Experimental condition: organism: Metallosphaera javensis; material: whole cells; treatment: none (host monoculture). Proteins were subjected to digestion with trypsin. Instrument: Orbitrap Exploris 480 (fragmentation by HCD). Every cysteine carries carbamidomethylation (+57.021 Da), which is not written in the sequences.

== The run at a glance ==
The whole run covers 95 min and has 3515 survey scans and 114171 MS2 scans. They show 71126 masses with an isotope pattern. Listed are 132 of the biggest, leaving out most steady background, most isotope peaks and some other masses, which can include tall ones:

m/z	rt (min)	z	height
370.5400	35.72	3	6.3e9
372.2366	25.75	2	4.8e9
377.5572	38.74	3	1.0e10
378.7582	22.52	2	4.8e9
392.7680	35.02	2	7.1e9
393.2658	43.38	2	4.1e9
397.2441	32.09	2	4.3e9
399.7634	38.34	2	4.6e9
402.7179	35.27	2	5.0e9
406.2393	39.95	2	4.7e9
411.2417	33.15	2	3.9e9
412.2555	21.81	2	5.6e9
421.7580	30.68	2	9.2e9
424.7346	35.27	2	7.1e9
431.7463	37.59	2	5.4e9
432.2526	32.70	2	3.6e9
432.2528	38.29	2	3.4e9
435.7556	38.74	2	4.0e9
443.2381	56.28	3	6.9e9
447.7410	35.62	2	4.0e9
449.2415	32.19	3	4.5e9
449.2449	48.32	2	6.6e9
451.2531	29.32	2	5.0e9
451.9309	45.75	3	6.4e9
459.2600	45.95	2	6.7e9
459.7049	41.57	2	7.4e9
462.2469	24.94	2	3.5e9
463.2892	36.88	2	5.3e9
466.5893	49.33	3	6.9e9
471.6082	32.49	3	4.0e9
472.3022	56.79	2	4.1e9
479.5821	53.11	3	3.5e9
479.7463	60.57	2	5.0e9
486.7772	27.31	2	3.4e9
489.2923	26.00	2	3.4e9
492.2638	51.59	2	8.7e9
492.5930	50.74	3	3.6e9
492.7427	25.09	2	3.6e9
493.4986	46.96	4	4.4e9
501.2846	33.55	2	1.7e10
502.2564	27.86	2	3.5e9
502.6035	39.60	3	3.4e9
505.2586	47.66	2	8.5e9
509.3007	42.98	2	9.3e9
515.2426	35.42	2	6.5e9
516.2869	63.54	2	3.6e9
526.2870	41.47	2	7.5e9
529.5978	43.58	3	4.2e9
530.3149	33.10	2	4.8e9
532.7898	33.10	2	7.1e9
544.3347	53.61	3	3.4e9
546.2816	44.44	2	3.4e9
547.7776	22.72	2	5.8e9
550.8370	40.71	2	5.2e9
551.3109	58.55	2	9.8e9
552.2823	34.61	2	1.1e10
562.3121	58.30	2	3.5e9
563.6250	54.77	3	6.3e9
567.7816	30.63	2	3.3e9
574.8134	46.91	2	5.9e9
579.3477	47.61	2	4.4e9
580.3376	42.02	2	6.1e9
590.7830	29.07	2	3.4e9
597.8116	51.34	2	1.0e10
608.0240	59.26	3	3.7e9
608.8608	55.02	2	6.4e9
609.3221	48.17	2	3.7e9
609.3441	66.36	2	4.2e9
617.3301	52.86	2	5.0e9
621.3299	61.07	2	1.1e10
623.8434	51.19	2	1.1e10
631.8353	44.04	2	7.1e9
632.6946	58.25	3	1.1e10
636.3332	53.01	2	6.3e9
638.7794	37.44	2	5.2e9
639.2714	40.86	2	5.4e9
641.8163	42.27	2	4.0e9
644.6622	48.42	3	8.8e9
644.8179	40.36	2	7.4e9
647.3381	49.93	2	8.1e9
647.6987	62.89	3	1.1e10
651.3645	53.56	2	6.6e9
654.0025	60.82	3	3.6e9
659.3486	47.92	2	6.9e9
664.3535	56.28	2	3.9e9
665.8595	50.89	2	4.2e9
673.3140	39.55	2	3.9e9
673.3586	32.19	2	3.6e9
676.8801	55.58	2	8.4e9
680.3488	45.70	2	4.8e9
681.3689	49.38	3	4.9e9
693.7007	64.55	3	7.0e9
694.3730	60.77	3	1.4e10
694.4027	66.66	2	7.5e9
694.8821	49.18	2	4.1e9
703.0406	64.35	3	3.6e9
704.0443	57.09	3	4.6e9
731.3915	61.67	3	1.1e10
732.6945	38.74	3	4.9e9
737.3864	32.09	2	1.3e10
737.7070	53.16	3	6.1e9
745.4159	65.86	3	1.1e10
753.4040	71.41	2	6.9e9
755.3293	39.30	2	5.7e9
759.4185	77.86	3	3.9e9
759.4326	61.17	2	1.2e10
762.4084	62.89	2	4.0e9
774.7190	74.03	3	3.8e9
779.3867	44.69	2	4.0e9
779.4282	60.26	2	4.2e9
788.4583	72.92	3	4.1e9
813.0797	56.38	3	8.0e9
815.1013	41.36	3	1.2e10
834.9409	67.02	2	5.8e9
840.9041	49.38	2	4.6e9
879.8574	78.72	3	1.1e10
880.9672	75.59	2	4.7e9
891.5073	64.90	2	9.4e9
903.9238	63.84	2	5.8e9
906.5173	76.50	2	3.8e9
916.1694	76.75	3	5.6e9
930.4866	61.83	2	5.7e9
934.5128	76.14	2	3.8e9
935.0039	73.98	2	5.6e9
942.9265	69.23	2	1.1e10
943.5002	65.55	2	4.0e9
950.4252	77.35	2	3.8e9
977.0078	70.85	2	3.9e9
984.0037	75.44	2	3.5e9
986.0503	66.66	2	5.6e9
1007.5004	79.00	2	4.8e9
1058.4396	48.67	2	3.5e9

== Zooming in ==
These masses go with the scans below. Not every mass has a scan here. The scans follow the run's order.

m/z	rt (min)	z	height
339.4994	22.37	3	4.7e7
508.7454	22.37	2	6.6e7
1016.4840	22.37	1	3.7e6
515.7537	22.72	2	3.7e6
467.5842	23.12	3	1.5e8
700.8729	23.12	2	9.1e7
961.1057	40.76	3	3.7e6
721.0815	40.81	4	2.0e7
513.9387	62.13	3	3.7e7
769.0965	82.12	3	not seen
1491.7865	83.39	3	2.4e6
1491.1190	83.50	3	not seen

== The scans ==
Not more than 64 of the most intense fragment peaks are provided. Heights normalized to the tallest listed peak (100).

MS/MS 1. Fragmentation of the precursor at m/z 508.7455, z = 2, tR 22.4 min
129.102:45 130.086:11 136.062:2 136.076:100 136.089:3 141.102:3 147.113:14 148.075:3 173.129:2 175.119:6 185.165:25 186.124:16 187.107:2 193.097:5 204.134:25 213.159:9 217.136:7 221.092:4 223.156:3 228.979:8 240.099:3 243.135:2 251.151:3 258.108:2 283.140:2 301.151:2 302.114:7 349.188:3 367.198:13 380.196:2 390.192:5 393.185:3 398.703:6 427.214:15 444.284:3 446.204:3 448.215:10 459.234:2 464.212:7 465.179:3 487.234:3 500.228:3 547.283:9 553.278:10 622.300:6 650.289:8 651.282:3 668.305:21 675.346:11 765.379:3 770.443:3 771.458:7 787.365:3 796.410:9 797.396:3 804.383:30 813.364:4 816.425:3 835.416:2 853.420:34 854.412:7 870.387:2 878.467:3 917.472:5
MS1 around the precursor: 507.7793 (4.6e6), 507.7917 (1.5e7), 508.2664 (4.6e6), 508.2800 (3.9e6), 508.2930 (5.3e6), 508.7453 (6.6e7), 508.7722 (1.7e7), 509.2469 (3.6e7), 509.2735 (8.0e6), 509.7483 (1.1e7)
Leading candidate: YGKDWYGK, probability 99%
Annotation:
129.102 45 y1-H2O
130.086 11 y1-NH3
136.062 2 ?
136.076 100 Imm-Y
136.089 3 ?
141.102 3 ?
147.113 14 y1
148.075 3 ?
173.129 2 ?
175.119 6 ?
185.165 25 ?
186.124 16 y2-H2O
187.107 2 y2-NH3
193.097 5 a2
204.134 25 y2
213.159 9 ?
217.136 7 ?
221.092 4 b2
223.156 3 ?
228.979 8 ?
240.099 3 ?
243.135 2 ?
251.151 3 ?
258.108 2 ?
283.140 2 ?
301.151 2 internal-GKD
302.114 7 internal-DW
349.188 3 b3
367.198 13 y3
380.196 2 ?
390.192 5 y6-NH3++
393.185 3 ?
398.703 6 y6++
427.214 15 y7++
444.284 3 ?
446.204 3 b4-H2O
448.215 10 ?
459.234 2 ?
464.212 7 b4
465.179 3 internal-DWY
487.234 3 internal-GKDW
500.228 3 parent-NH3++
547.283 9 ?
553.278 10 y4
622.300 6 a5
650.289 8 b5
651.282 3 y5-NH3
668.305 21 y5
675.346 11 ?
765.379 3 ?
770.443 3 ?
771.458 7 ?
787.365 3 ?
796.410 9 ?
797.396 3 ?
804.383 30 ?
813.364 4 b6
816.425 3 ?
835.416 2 y7-H2O
853.420 34 y7
854.412 7 ?
870.387 2 b7
878.467 3 ?
917.472 5 ?

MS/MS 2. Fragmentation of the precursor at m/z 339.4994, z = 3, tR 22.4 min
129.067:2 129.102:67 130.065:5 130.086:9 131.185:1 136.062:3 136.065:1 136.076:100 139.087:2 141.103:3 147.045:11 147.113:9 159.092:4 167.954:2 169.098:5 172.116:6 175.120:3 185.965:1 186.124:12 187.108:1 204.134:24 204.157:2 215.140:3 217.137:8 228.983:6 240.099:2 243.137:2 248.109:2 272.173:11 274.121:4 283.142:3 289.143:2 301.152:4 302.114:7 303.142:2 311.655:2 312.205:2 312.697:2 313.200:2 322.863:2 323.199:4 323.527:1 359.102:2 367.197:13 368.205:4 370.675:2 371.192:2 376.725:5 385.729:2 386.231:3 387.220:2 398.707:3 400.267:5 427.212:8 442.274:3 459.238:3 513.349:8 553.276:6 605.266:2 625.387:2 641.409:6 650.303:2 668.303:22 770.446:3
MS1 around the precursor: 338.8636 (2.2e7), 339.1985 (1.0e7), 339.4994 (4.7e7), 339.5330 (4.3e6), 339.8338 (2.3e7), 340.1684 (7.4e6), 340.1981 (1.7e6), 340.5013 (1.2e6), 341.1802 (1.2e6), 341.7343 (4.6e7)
The same neutral mass as scan 1, in a different charge state and at about the same time. Recurring here: scan 1's y1, y2, y3, y4, y5, y6++ and y7++.
Leading candidate: YGKDWYGK, probability 99%
Annotation:
129.067 2 ?
129.102 67 y1-H2O
130.065 5 ?
130.086 9 y1-NH3
131.185 1 ?
136.062 3 ?
136.065 1 ?
136.076 100 Imm-Y
139.087 2 ?
141.103 3 ?
147.045 11 ?
147.113 9 y1
159.092 4 Imm-W
167.954 2 ?
169.098 5 ?
172.116 6 ?
175.120 3 ?
185.965 1 ?
186.124 12 y2-H2O
187.108 1 y2-NH3
204.134 24 y2
204.157 2 ?
215.140 3 ?
217.137 8 ?
228.983 6 ?
240.099 2 ?
243.137 2 ?
248.109 2 ?
272.173 11 ?
274.121 4 internal-DW-CO
283.142 3 ?
289.143 2 ?
301.152 4 internal-GKD
302.114 7 internal-DW
303.142 2 ?
311.655 2 ?
312.205 2 ?
312.697 2 ?
313.200 2 ?
322.863 2 ?
323.199 4 ?
323.527 1 ?
359.102 2 ?
367.197 13 y3
368.205 4 ?
370.675 2 ?
371.192 2 ?
376.725 5 ?
385.729 2 ?
386.231 3 ?
387.220 2 ?
398.707 3 y6++
400.267 5 ?
427.212 8 y7++
442.274 3 ?
459.238 3 ?
513.349 8 ?
553.276 6 y4
605.266 2 ?
625.387 2 ?
641.409 6 ?
650.303 2 ?
668.303 22 y5
770.446 3 ?

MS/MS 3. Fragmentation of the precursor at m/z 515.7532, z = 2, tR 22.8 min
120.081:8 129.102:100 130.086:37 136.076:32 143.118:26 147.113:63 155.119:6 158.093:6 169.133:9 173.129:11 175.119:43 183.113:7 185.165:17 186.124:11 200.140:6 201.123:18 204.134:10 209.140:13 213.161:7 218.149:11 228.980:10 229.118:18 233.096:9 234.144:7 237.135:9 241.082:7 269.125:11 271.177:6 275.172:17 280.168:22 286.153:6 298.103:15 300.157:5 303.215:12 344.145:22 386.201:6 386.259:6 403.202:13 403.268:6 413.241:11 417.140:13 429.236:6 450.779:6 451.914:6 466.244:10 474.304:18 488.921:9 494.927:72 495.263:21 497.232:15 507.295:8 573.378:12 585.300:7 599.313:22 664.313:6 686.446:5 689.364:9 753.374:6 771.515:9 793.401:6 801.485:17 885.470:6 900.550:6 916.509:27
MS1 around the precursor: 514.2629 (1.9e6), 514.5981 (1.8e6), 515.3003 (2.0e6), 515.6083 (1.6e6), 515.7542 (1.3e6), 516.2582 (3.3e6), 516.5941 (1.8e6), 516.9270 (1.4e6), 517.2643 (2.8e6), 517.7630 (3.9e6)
Leading candidate: YGK(me)DWYGK, probability 25%; else YGKD(me)WYGK, probability 15%
Annotation for the first candidate:
120.081 8 ?
129.102 100 y1-H2O
130.086 37 y1-NH3
136.076 32 Imm-Y
143.118 26 ?
147.113 63 y1
155.119 6 ?
158.093 6 ?
169.133 9 ?
173.129 11 ?
175.119 43 ?
183.113 7 ?
185.165 17 ?
186.124 11 y2-H2O
200.140 6 ?
201.123 18 ?
204.134 10 y2
209.140 13 ?
213.161 7 ?
218.149 11 ?
228.980 10 ?
229.118 18 ?
233.096 9 ?
234.144 7 ?
237.135 9 ?
241.082 7 ?
269.125 11 ?
271.177 6 ?
275.172 17 ?
280.168 22 ?
286.153 6 ?
298.103 15 ?
300.157 5 ?
303.215 12 ?
344.145 22 ?
386.201 6 ?
386.259 6 ?
403.202 13 ?
403.268 6 ?
413.241 11 ?
417.140 13 ?
429.236 6 ?
450.779 6 ?
451.914 6 ?
466.244 10 ?
474.304 18 ?
488.921 9 ?
494.927 72 ?
495.263 21 ?
497.232 15 ?
507.295 8 ?
573.378 12 ?
585.300 7 ?
599.313 22 ?
664.313 6 b5
686.446 5 ?
689.364 9 ?
753.374 6 ?
771.515 9 ?
793.401 6 y6-NH3
801.485 17 ?
885.470 6 ?
900.550 6 ?
916.509 27 ?

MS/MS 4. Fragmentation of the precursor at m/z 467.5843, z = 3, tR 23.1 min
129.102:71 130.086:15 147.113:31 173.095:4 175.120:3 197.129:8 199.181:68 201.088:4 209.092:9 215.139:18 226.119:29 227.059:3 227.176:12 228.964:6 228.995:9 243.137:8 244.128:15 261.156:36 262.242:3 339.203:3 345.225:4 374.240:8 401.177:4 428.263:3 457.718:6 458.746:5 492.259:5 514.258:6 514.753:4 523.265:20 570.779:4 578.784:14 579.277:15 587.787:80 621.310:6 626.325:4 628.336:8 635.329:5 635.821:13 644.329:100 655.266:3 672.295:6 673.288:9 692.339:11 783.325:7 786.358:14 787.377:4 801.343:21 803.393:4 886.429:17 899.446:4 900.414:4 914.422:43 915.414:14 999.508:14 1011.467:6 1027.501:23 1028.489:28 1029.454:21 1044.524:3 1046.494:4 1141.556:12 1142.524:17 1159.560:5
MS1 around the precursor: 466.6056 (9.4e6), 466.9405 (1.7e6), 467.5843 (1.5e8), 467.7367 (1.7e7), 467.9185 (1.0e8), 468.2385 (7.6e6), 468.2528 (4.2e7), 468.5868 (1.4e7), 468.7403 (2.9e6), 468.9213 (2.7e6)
Leading candidate: no confident match

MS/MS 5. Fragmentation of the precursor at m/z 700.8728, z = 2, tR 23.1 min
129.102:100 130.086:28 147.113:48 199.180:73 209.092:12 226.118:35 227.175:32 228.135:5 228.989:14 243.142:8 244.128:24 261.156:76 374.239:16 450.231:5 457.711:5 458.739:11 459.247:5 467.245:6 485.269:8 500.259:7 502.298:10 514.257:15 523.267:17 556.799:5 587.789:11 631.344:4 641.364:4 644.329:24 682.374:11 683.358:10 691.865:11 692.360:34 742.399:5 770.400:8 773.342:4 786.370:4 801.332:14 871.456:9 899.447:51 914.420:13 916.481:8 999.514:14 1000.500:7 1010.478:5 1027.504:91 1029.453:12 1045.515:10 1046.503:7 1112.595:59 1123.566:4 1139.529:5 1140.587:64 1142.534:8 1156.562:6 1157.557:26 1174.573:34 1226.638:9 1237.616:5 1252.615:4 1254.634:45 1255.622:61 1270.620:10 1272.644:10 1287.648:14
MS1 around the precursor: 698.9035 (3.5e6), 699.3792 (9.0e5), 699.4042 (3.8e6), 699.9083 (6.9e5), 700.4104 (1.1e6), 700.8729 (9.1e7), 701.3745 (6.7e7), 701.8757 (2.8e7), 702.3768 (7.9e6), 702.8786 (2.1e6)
Leading candidate: unknown

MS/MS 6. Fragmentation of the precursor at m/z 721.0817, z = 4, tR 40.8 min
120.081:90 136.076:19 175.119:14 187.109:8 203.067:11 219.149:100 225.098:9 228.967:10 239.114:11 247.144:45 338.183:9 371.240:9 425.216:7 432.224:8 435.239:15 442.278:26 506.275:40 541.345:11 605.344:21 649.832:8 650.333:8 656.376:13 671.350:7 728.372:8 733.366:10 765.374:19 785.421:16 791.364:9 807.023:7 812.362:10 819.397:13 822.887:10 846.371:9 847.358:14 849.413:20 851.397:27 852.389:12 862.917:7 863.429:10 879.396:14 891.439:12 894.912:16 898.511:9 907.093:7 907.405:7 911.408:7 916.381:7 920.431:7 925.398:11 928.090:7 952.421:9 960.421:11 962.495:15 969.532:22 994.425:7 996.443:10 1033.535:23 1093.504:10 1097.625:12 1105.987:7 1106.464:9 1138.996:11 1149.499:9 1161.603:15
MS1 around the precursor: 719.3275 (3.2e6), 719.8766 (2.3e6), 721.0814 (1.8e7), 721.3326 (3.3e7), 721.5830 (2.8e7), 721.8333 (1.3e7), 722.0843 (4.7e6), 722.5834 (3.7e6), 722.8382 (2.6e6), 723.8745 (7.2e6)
Leading candidate: VFVTHSGYSDSGDGSSHQ(deam)ALEDIALMR with an M+1 precursor, probability 40%; else VFVTHSGYSDSGDGSSHQALEDIALMR with an M+2 precursor, probability 20%
Annotation for the first candidate:
120.081 90 Imm-F
136.076 19 Imm-Y
175.119 14 y1
187.109 8 ?
203.067 11 ?
219.149 100 a2
225.098 9 ?
228.967 10 ?
239.114 11 ?
247.144 45 b2
338.183 9 internal-VTH
371.240 9 ?
425.216 7 internal-VTHS
432.224 8 ?
435.239 15 ?
442.278 26 ?
506.275 40 ?
541.345 11 ?
605.344 21 ?
649.832 8 ?
650.333 8 ?
656.376 13 ?
671.350 7 b6
728.372 8 b7
733.366 10 ?
765.374 19 ?
785.421 16 ?
791.364 9 ?
807.023 7 ?
812.362 10 ?
819.397 13 ?
822.887 10 ?
846.371 9 ?
847.358 14 ?
849.413 20 ?
851.397 27 ?
852.389 12 ?
862.917 7 ?
863.429 10 ?
879.396 14 ?
891.439 12 b8
894.912 16 ?
898.511 9 ?
907.093 7 ?
907.405 7 ?
911.408 7 ?
916.381 7 b18-H2O++
920.431 7 ?
925.398 11 b18++
928.090 7 ?
952.421 9 ?
960.421 11 ?
962.495 15 ?
969.532 22 ?
994.425 7 ?
996.443 10 ?
1033.535 23 ?
1093.504 10 b10
1097.625 12 ?
1105.987 7 ?
1106.464 9 ?
1138.996 11 ?
1149.499 9 ?
1161.603 15 ?

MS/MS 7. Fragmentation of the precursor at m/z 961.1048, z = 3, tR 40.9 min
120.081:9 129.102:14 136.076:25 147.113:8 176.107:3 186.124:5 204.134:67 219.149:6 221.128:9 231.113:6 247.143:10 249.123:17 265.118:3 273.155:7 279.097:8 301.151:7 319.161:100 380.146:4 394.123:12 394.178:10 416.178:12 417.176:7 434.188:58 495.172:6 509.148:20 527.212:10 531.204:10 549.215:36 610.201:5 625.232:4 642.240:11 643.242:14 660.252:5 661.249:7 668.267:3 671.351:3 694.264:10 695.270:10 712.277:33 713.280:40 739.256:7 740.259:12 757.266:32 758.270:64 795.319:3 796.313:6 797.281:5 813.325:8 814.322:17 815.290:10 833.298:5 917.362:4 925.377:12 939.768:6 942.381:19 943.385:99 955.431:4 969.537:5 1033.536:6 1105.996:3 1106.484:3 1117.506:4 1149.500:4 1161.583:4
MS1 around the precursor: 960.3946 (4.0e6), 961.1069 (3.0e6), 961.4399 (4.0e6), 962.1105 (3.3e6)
Leading candidate: unidentified

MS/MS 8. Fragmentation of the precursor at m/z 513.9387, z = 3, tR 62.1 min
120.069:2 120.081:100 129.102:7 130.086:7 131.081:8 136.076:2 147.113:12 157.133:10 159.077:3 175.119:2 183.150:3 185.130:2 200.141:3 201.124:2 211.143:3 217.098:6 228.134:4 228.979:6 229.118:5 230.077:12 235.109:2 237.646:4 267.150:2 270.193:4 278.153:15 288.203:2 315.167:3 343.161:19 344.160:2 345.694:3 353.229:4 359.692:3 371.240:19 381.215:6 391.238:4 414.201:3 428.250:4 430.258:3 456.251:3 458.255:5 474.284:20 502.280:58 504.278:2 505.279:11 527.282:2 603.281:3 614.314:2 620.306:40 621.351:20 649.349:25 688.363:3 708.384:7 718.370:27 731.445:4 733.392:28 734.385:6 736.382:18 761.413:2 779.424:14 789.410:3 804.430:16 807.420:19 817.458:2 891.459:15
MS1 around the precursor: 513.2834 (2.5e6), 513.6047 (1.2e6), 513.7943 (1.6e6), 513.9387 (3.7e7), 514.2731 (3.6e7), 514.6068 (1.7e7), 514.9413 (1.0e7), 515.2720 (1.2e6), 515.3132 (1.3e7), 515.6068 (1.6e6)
Leading candidate: RLTMFSAIDNLMK, probability 99%
Annotation:
120.069 2 ?
120.081 100 Imm-F
129.102 7 y1-H2O
130.086 7 y1-NH3
131.081 8 internal-SA-CO
136.076 2 ?
147.113 12 y1
157.133 10 internal-AI-CO
159.077 3 internal-SA
175.119 2 ?
183.150 3 ?
185.130 2 internal-AI
200.141 3 internal-NL-CO
201.124 2 internal-ID-CO
211.143 3 ?
217.098 6 internal-FS-H2O
228.134 4 internal-NL
228.979 6 ?
229.118 5 internal-ID
230.077 12 internal-DN
235.109 2 internal-FS
237.646 4 ?
267.150 2 ?
270.193 4 b2
278.153 15 y2
288.203 2 ?
315.167 3 ?
343.161 19 internal-IDN
344.160 2 ?
345.694 3 ?
353.229 4 b3-H2O
359.692 3 b6-H2O++
371.240 19 b3
381.215 6 ?
391.238 4 y3
414.201 3 internal-AIDN
428.250 4 ?
430.258 3 ?
456.251 3 ?
458.255 5 ?
474.284 20 a4
502.280 58 b4
504.278 2 ?
505.279 11 y4
527.282 2 ?
603.281 3 y5-NH3
614.314 2 ?
620.306 40 y5
621.351 20 a5
649.349 25 b5
688.363 3 ?
708.384 7 a6
718.370 27 b6-H2O
731.445 4 ?
733.392 28 y6
734.385 6 ?
736.382 18 b6
761.413 2 ?
779.424 14 a7
789.410 3 b7-H2O
804.430 16 y7
807.420 19 b7
817.458 2 ?
891.459 15 y8

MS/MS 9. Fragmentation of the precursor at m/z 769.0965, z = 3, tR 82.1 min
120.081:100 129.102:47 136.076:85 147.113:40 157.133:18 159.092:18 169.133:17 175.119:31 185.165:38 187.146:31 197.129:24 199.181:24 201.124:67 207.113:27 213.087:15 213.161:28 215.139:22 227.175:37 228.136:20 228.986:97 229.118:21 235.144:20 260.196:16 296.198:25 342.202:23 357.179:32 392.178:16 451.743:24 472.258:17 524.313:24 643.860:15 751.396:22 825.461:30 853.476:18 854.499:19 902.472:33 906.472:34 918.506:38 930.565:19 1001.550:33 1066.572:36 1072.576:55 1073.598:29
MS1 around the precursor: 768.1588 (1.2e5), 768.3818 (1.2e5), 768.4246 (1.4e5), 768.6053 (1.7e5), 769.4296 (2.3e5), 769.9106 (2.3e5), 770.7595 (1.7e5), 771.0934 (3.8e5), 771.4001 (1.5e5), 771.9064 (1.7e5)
Leading candidate: not identified

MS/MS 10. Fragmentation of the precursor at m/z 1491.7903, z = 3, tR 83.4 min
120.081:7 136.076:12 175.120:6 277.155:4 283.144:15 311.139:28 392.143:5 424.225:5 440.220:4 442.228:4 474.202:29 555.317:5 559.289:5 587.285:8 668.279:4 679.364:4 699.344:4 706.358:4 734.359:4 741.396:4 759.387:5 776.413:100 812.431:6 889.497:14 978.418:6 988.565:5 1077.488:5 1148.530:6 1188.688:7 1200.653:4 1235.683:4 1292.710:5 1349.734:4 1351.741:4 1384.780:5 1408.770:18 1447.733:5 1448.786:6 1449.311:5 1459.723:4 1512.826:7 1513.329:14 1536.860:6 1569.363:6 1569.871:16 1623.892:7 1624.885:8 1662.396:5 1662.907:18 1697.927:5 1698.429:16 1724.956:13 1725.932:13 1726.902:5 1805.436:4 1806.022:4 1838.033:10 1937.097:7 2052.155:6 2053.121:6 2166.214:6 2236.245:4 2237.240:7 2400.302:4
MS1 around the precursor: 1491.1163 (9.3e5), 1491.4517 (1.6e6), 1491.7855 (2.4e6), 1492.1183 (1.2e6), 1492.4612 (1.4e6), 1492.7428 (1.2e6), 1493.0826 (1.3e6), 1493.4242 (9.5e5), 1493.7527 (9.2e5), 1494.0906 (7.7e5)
Leading candidate: FYYLFEDVAWLEQALIAYALDVITSKGYSLVIPPYMLR with an M+2 precursor, probability 98%
Annotation:
120.081 7 Imm-F
136.076 12 Imm-Y
175.120 6 y1
277.155 4 internal-YL
283.144 15 a2
311.139 28 b2
392.143 5 internal-FED
424.225 5 internal-YLF
440.220 4 internal-YYL
442.228 4 internal-LEQA
474.202 29 b3
555.317 5 ?
559.289 5 a4
587.285 8 b4
668.279 4 ?
679.364 4 y5
699.344 4 ?
706.358 4 a5
734.359 4 b5
741.396 4 ?
759.387 5 y6-NH3
776.413 100 y6
812.431 6 ?
889.497 14 y7
978.418 6 b7
988.565 5 y8
1077.488 5 b8
1148.530 6 b9
1188.688 7 y10
1200.653 4 ?
1235.683 4 y22++
1292.710 5 ?
1349.734 4 ?
1351.741 4 y11
1384.780 5 ?
1408.770 18 y12
1447.733 5 ?
1448.786 6 ?
1449.311 5 ?
1459.723 4 ?
1512.826 7 y27++
1513.329 14 y27++ isotope
1536.860 6 y13
1569.363 6 y28++
1569.871 16 y28++ isotope
1623.892 7 y14
1624.885 8 y14 isotope
1662.396 5 y29++
1662.907 18 y29++ isotope
1697.927 5 y30++
1698.429 16 y30++ isotope
1724.956 13 y15
1725.932 13 ?
1726.902 5 ?
1805.436 4 ?
1806.022 4 ?
1838.033 10 y16
1937.097 7 y17
2052.155 6 ?
2053.121 6 ?
2166.214 6 ?
2236.245 4 y20
2237.240 7 y20 isotope
2400.302 4 ?

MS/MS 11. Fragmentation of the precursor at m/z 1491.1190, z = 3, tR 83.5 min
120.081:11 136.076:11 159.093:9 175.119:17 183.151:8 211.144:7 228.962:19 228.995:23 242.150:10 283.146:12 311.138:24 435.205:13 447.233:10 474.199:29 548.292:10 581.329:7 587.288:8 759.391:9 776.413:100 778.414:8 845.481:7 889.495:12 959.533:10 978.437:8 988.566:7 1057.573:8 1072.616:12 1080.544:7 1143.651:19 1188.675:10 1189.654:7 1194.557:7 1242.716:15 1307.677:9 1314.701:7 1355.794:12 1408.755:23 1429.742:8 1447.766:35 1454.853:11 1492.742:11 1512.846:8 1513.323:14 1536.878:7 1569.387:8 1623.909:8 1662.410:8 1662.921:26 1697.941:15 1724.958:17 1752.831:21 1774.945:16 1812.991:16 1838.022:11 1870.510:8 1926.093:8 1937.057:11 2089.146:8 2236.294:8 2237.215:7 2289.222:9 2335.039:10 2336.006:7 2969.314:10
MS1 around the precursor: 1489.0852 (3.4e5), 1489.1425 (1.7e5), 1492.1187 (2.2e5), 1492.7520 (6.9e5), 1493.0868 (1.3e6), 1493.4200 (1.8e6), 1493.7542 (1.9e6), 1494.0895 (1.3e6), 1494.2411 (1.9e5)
Leading candidate: FYYLFEDVAWLEQALIAYALDVITSKGYSLVIPPYMLR, probability 99%
Annotation:
120.081 11 Imm-F
136.076 11 Imm-Y
159.093 9 Imm-W
175.119 17 y1
183.151 8 internal-IP-CO
211.144 7 internal-IP
228.962 19 ?
228.995 23 ?
242.150 10 ?
283.146 12 a2
311.138 24 b2
435.205 13 ?
447.233 10 ?
474.199 29 b3
548.292 10 ?
581.329 7 ?
587.288 8 b4
759.391 9 y6-NH3
776.413 100 y6
778.414 8 ?
845.481 7 ?
889.495 12 y7
959.533 10 ?
978.437 8 b7
988.566 7 y8
1057.573 8 ?
1072.616 12 ?
1080.544 7 ?
1143.651 19 ?
1188.675 10 y10
1189.654 7 ?
1194.557 7 ?
1242.716 15 ?
1307.677 9 ?
1314.701 7 ?
1355.794 12 ?
1408.755 23 y12
1429.742 8 ?
1447.766 35 ?
1454.853 11 ?
1492.742 11 ?
1512.846 8 y27++
1513.323 14 ?
1536.878 7 y13
1569.387 8 y28++
1623.909 8 y14
1662.410 8 y29++
1662.921 26 y29++ isotope
1697.941 15 y30++
1724.958 17 y15
1752.831 21 ?
1774.945 16 ?
1812.991 16 ?
1838.022 11 y16
1870.510 8 ?
1926.093 8 ?
1937.057 11 y17
2089.146 8 ?
2236.294 8 ?
2237.215 7 ?
2289.222 9 ?
2335.039 10 ?
2336.006 7 ?
2969.314 10 ?

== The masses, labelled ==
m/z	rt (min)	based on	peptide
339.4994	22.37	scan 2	YGKDWYGK
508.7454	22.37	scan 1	YGKDWYGK
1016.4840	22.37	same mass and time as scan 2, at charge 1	YGKDWYGK
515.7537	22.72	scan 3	YGK(me)DWYGK (only a guess)
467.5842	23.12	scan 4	unknown
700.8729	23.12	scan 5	unknown
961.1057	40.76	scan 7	unknown
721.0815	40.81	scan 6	VFVTHSGYSDSGDGSSHQ(deam)ALEDIALMR with an M+1 precursor (only a guess)
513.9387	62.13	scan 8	RLTMFSAIDNLMK
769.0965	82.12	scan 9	unknown
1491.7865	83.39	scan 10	FYYLFEDVAWLEQALIAYALDVITSKGYSLVIPPYMLR with an M+2 precursor
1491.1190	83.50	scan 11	FYYLFEDVAWLEQALIAYALDVITSKGYSLVIPPYMLR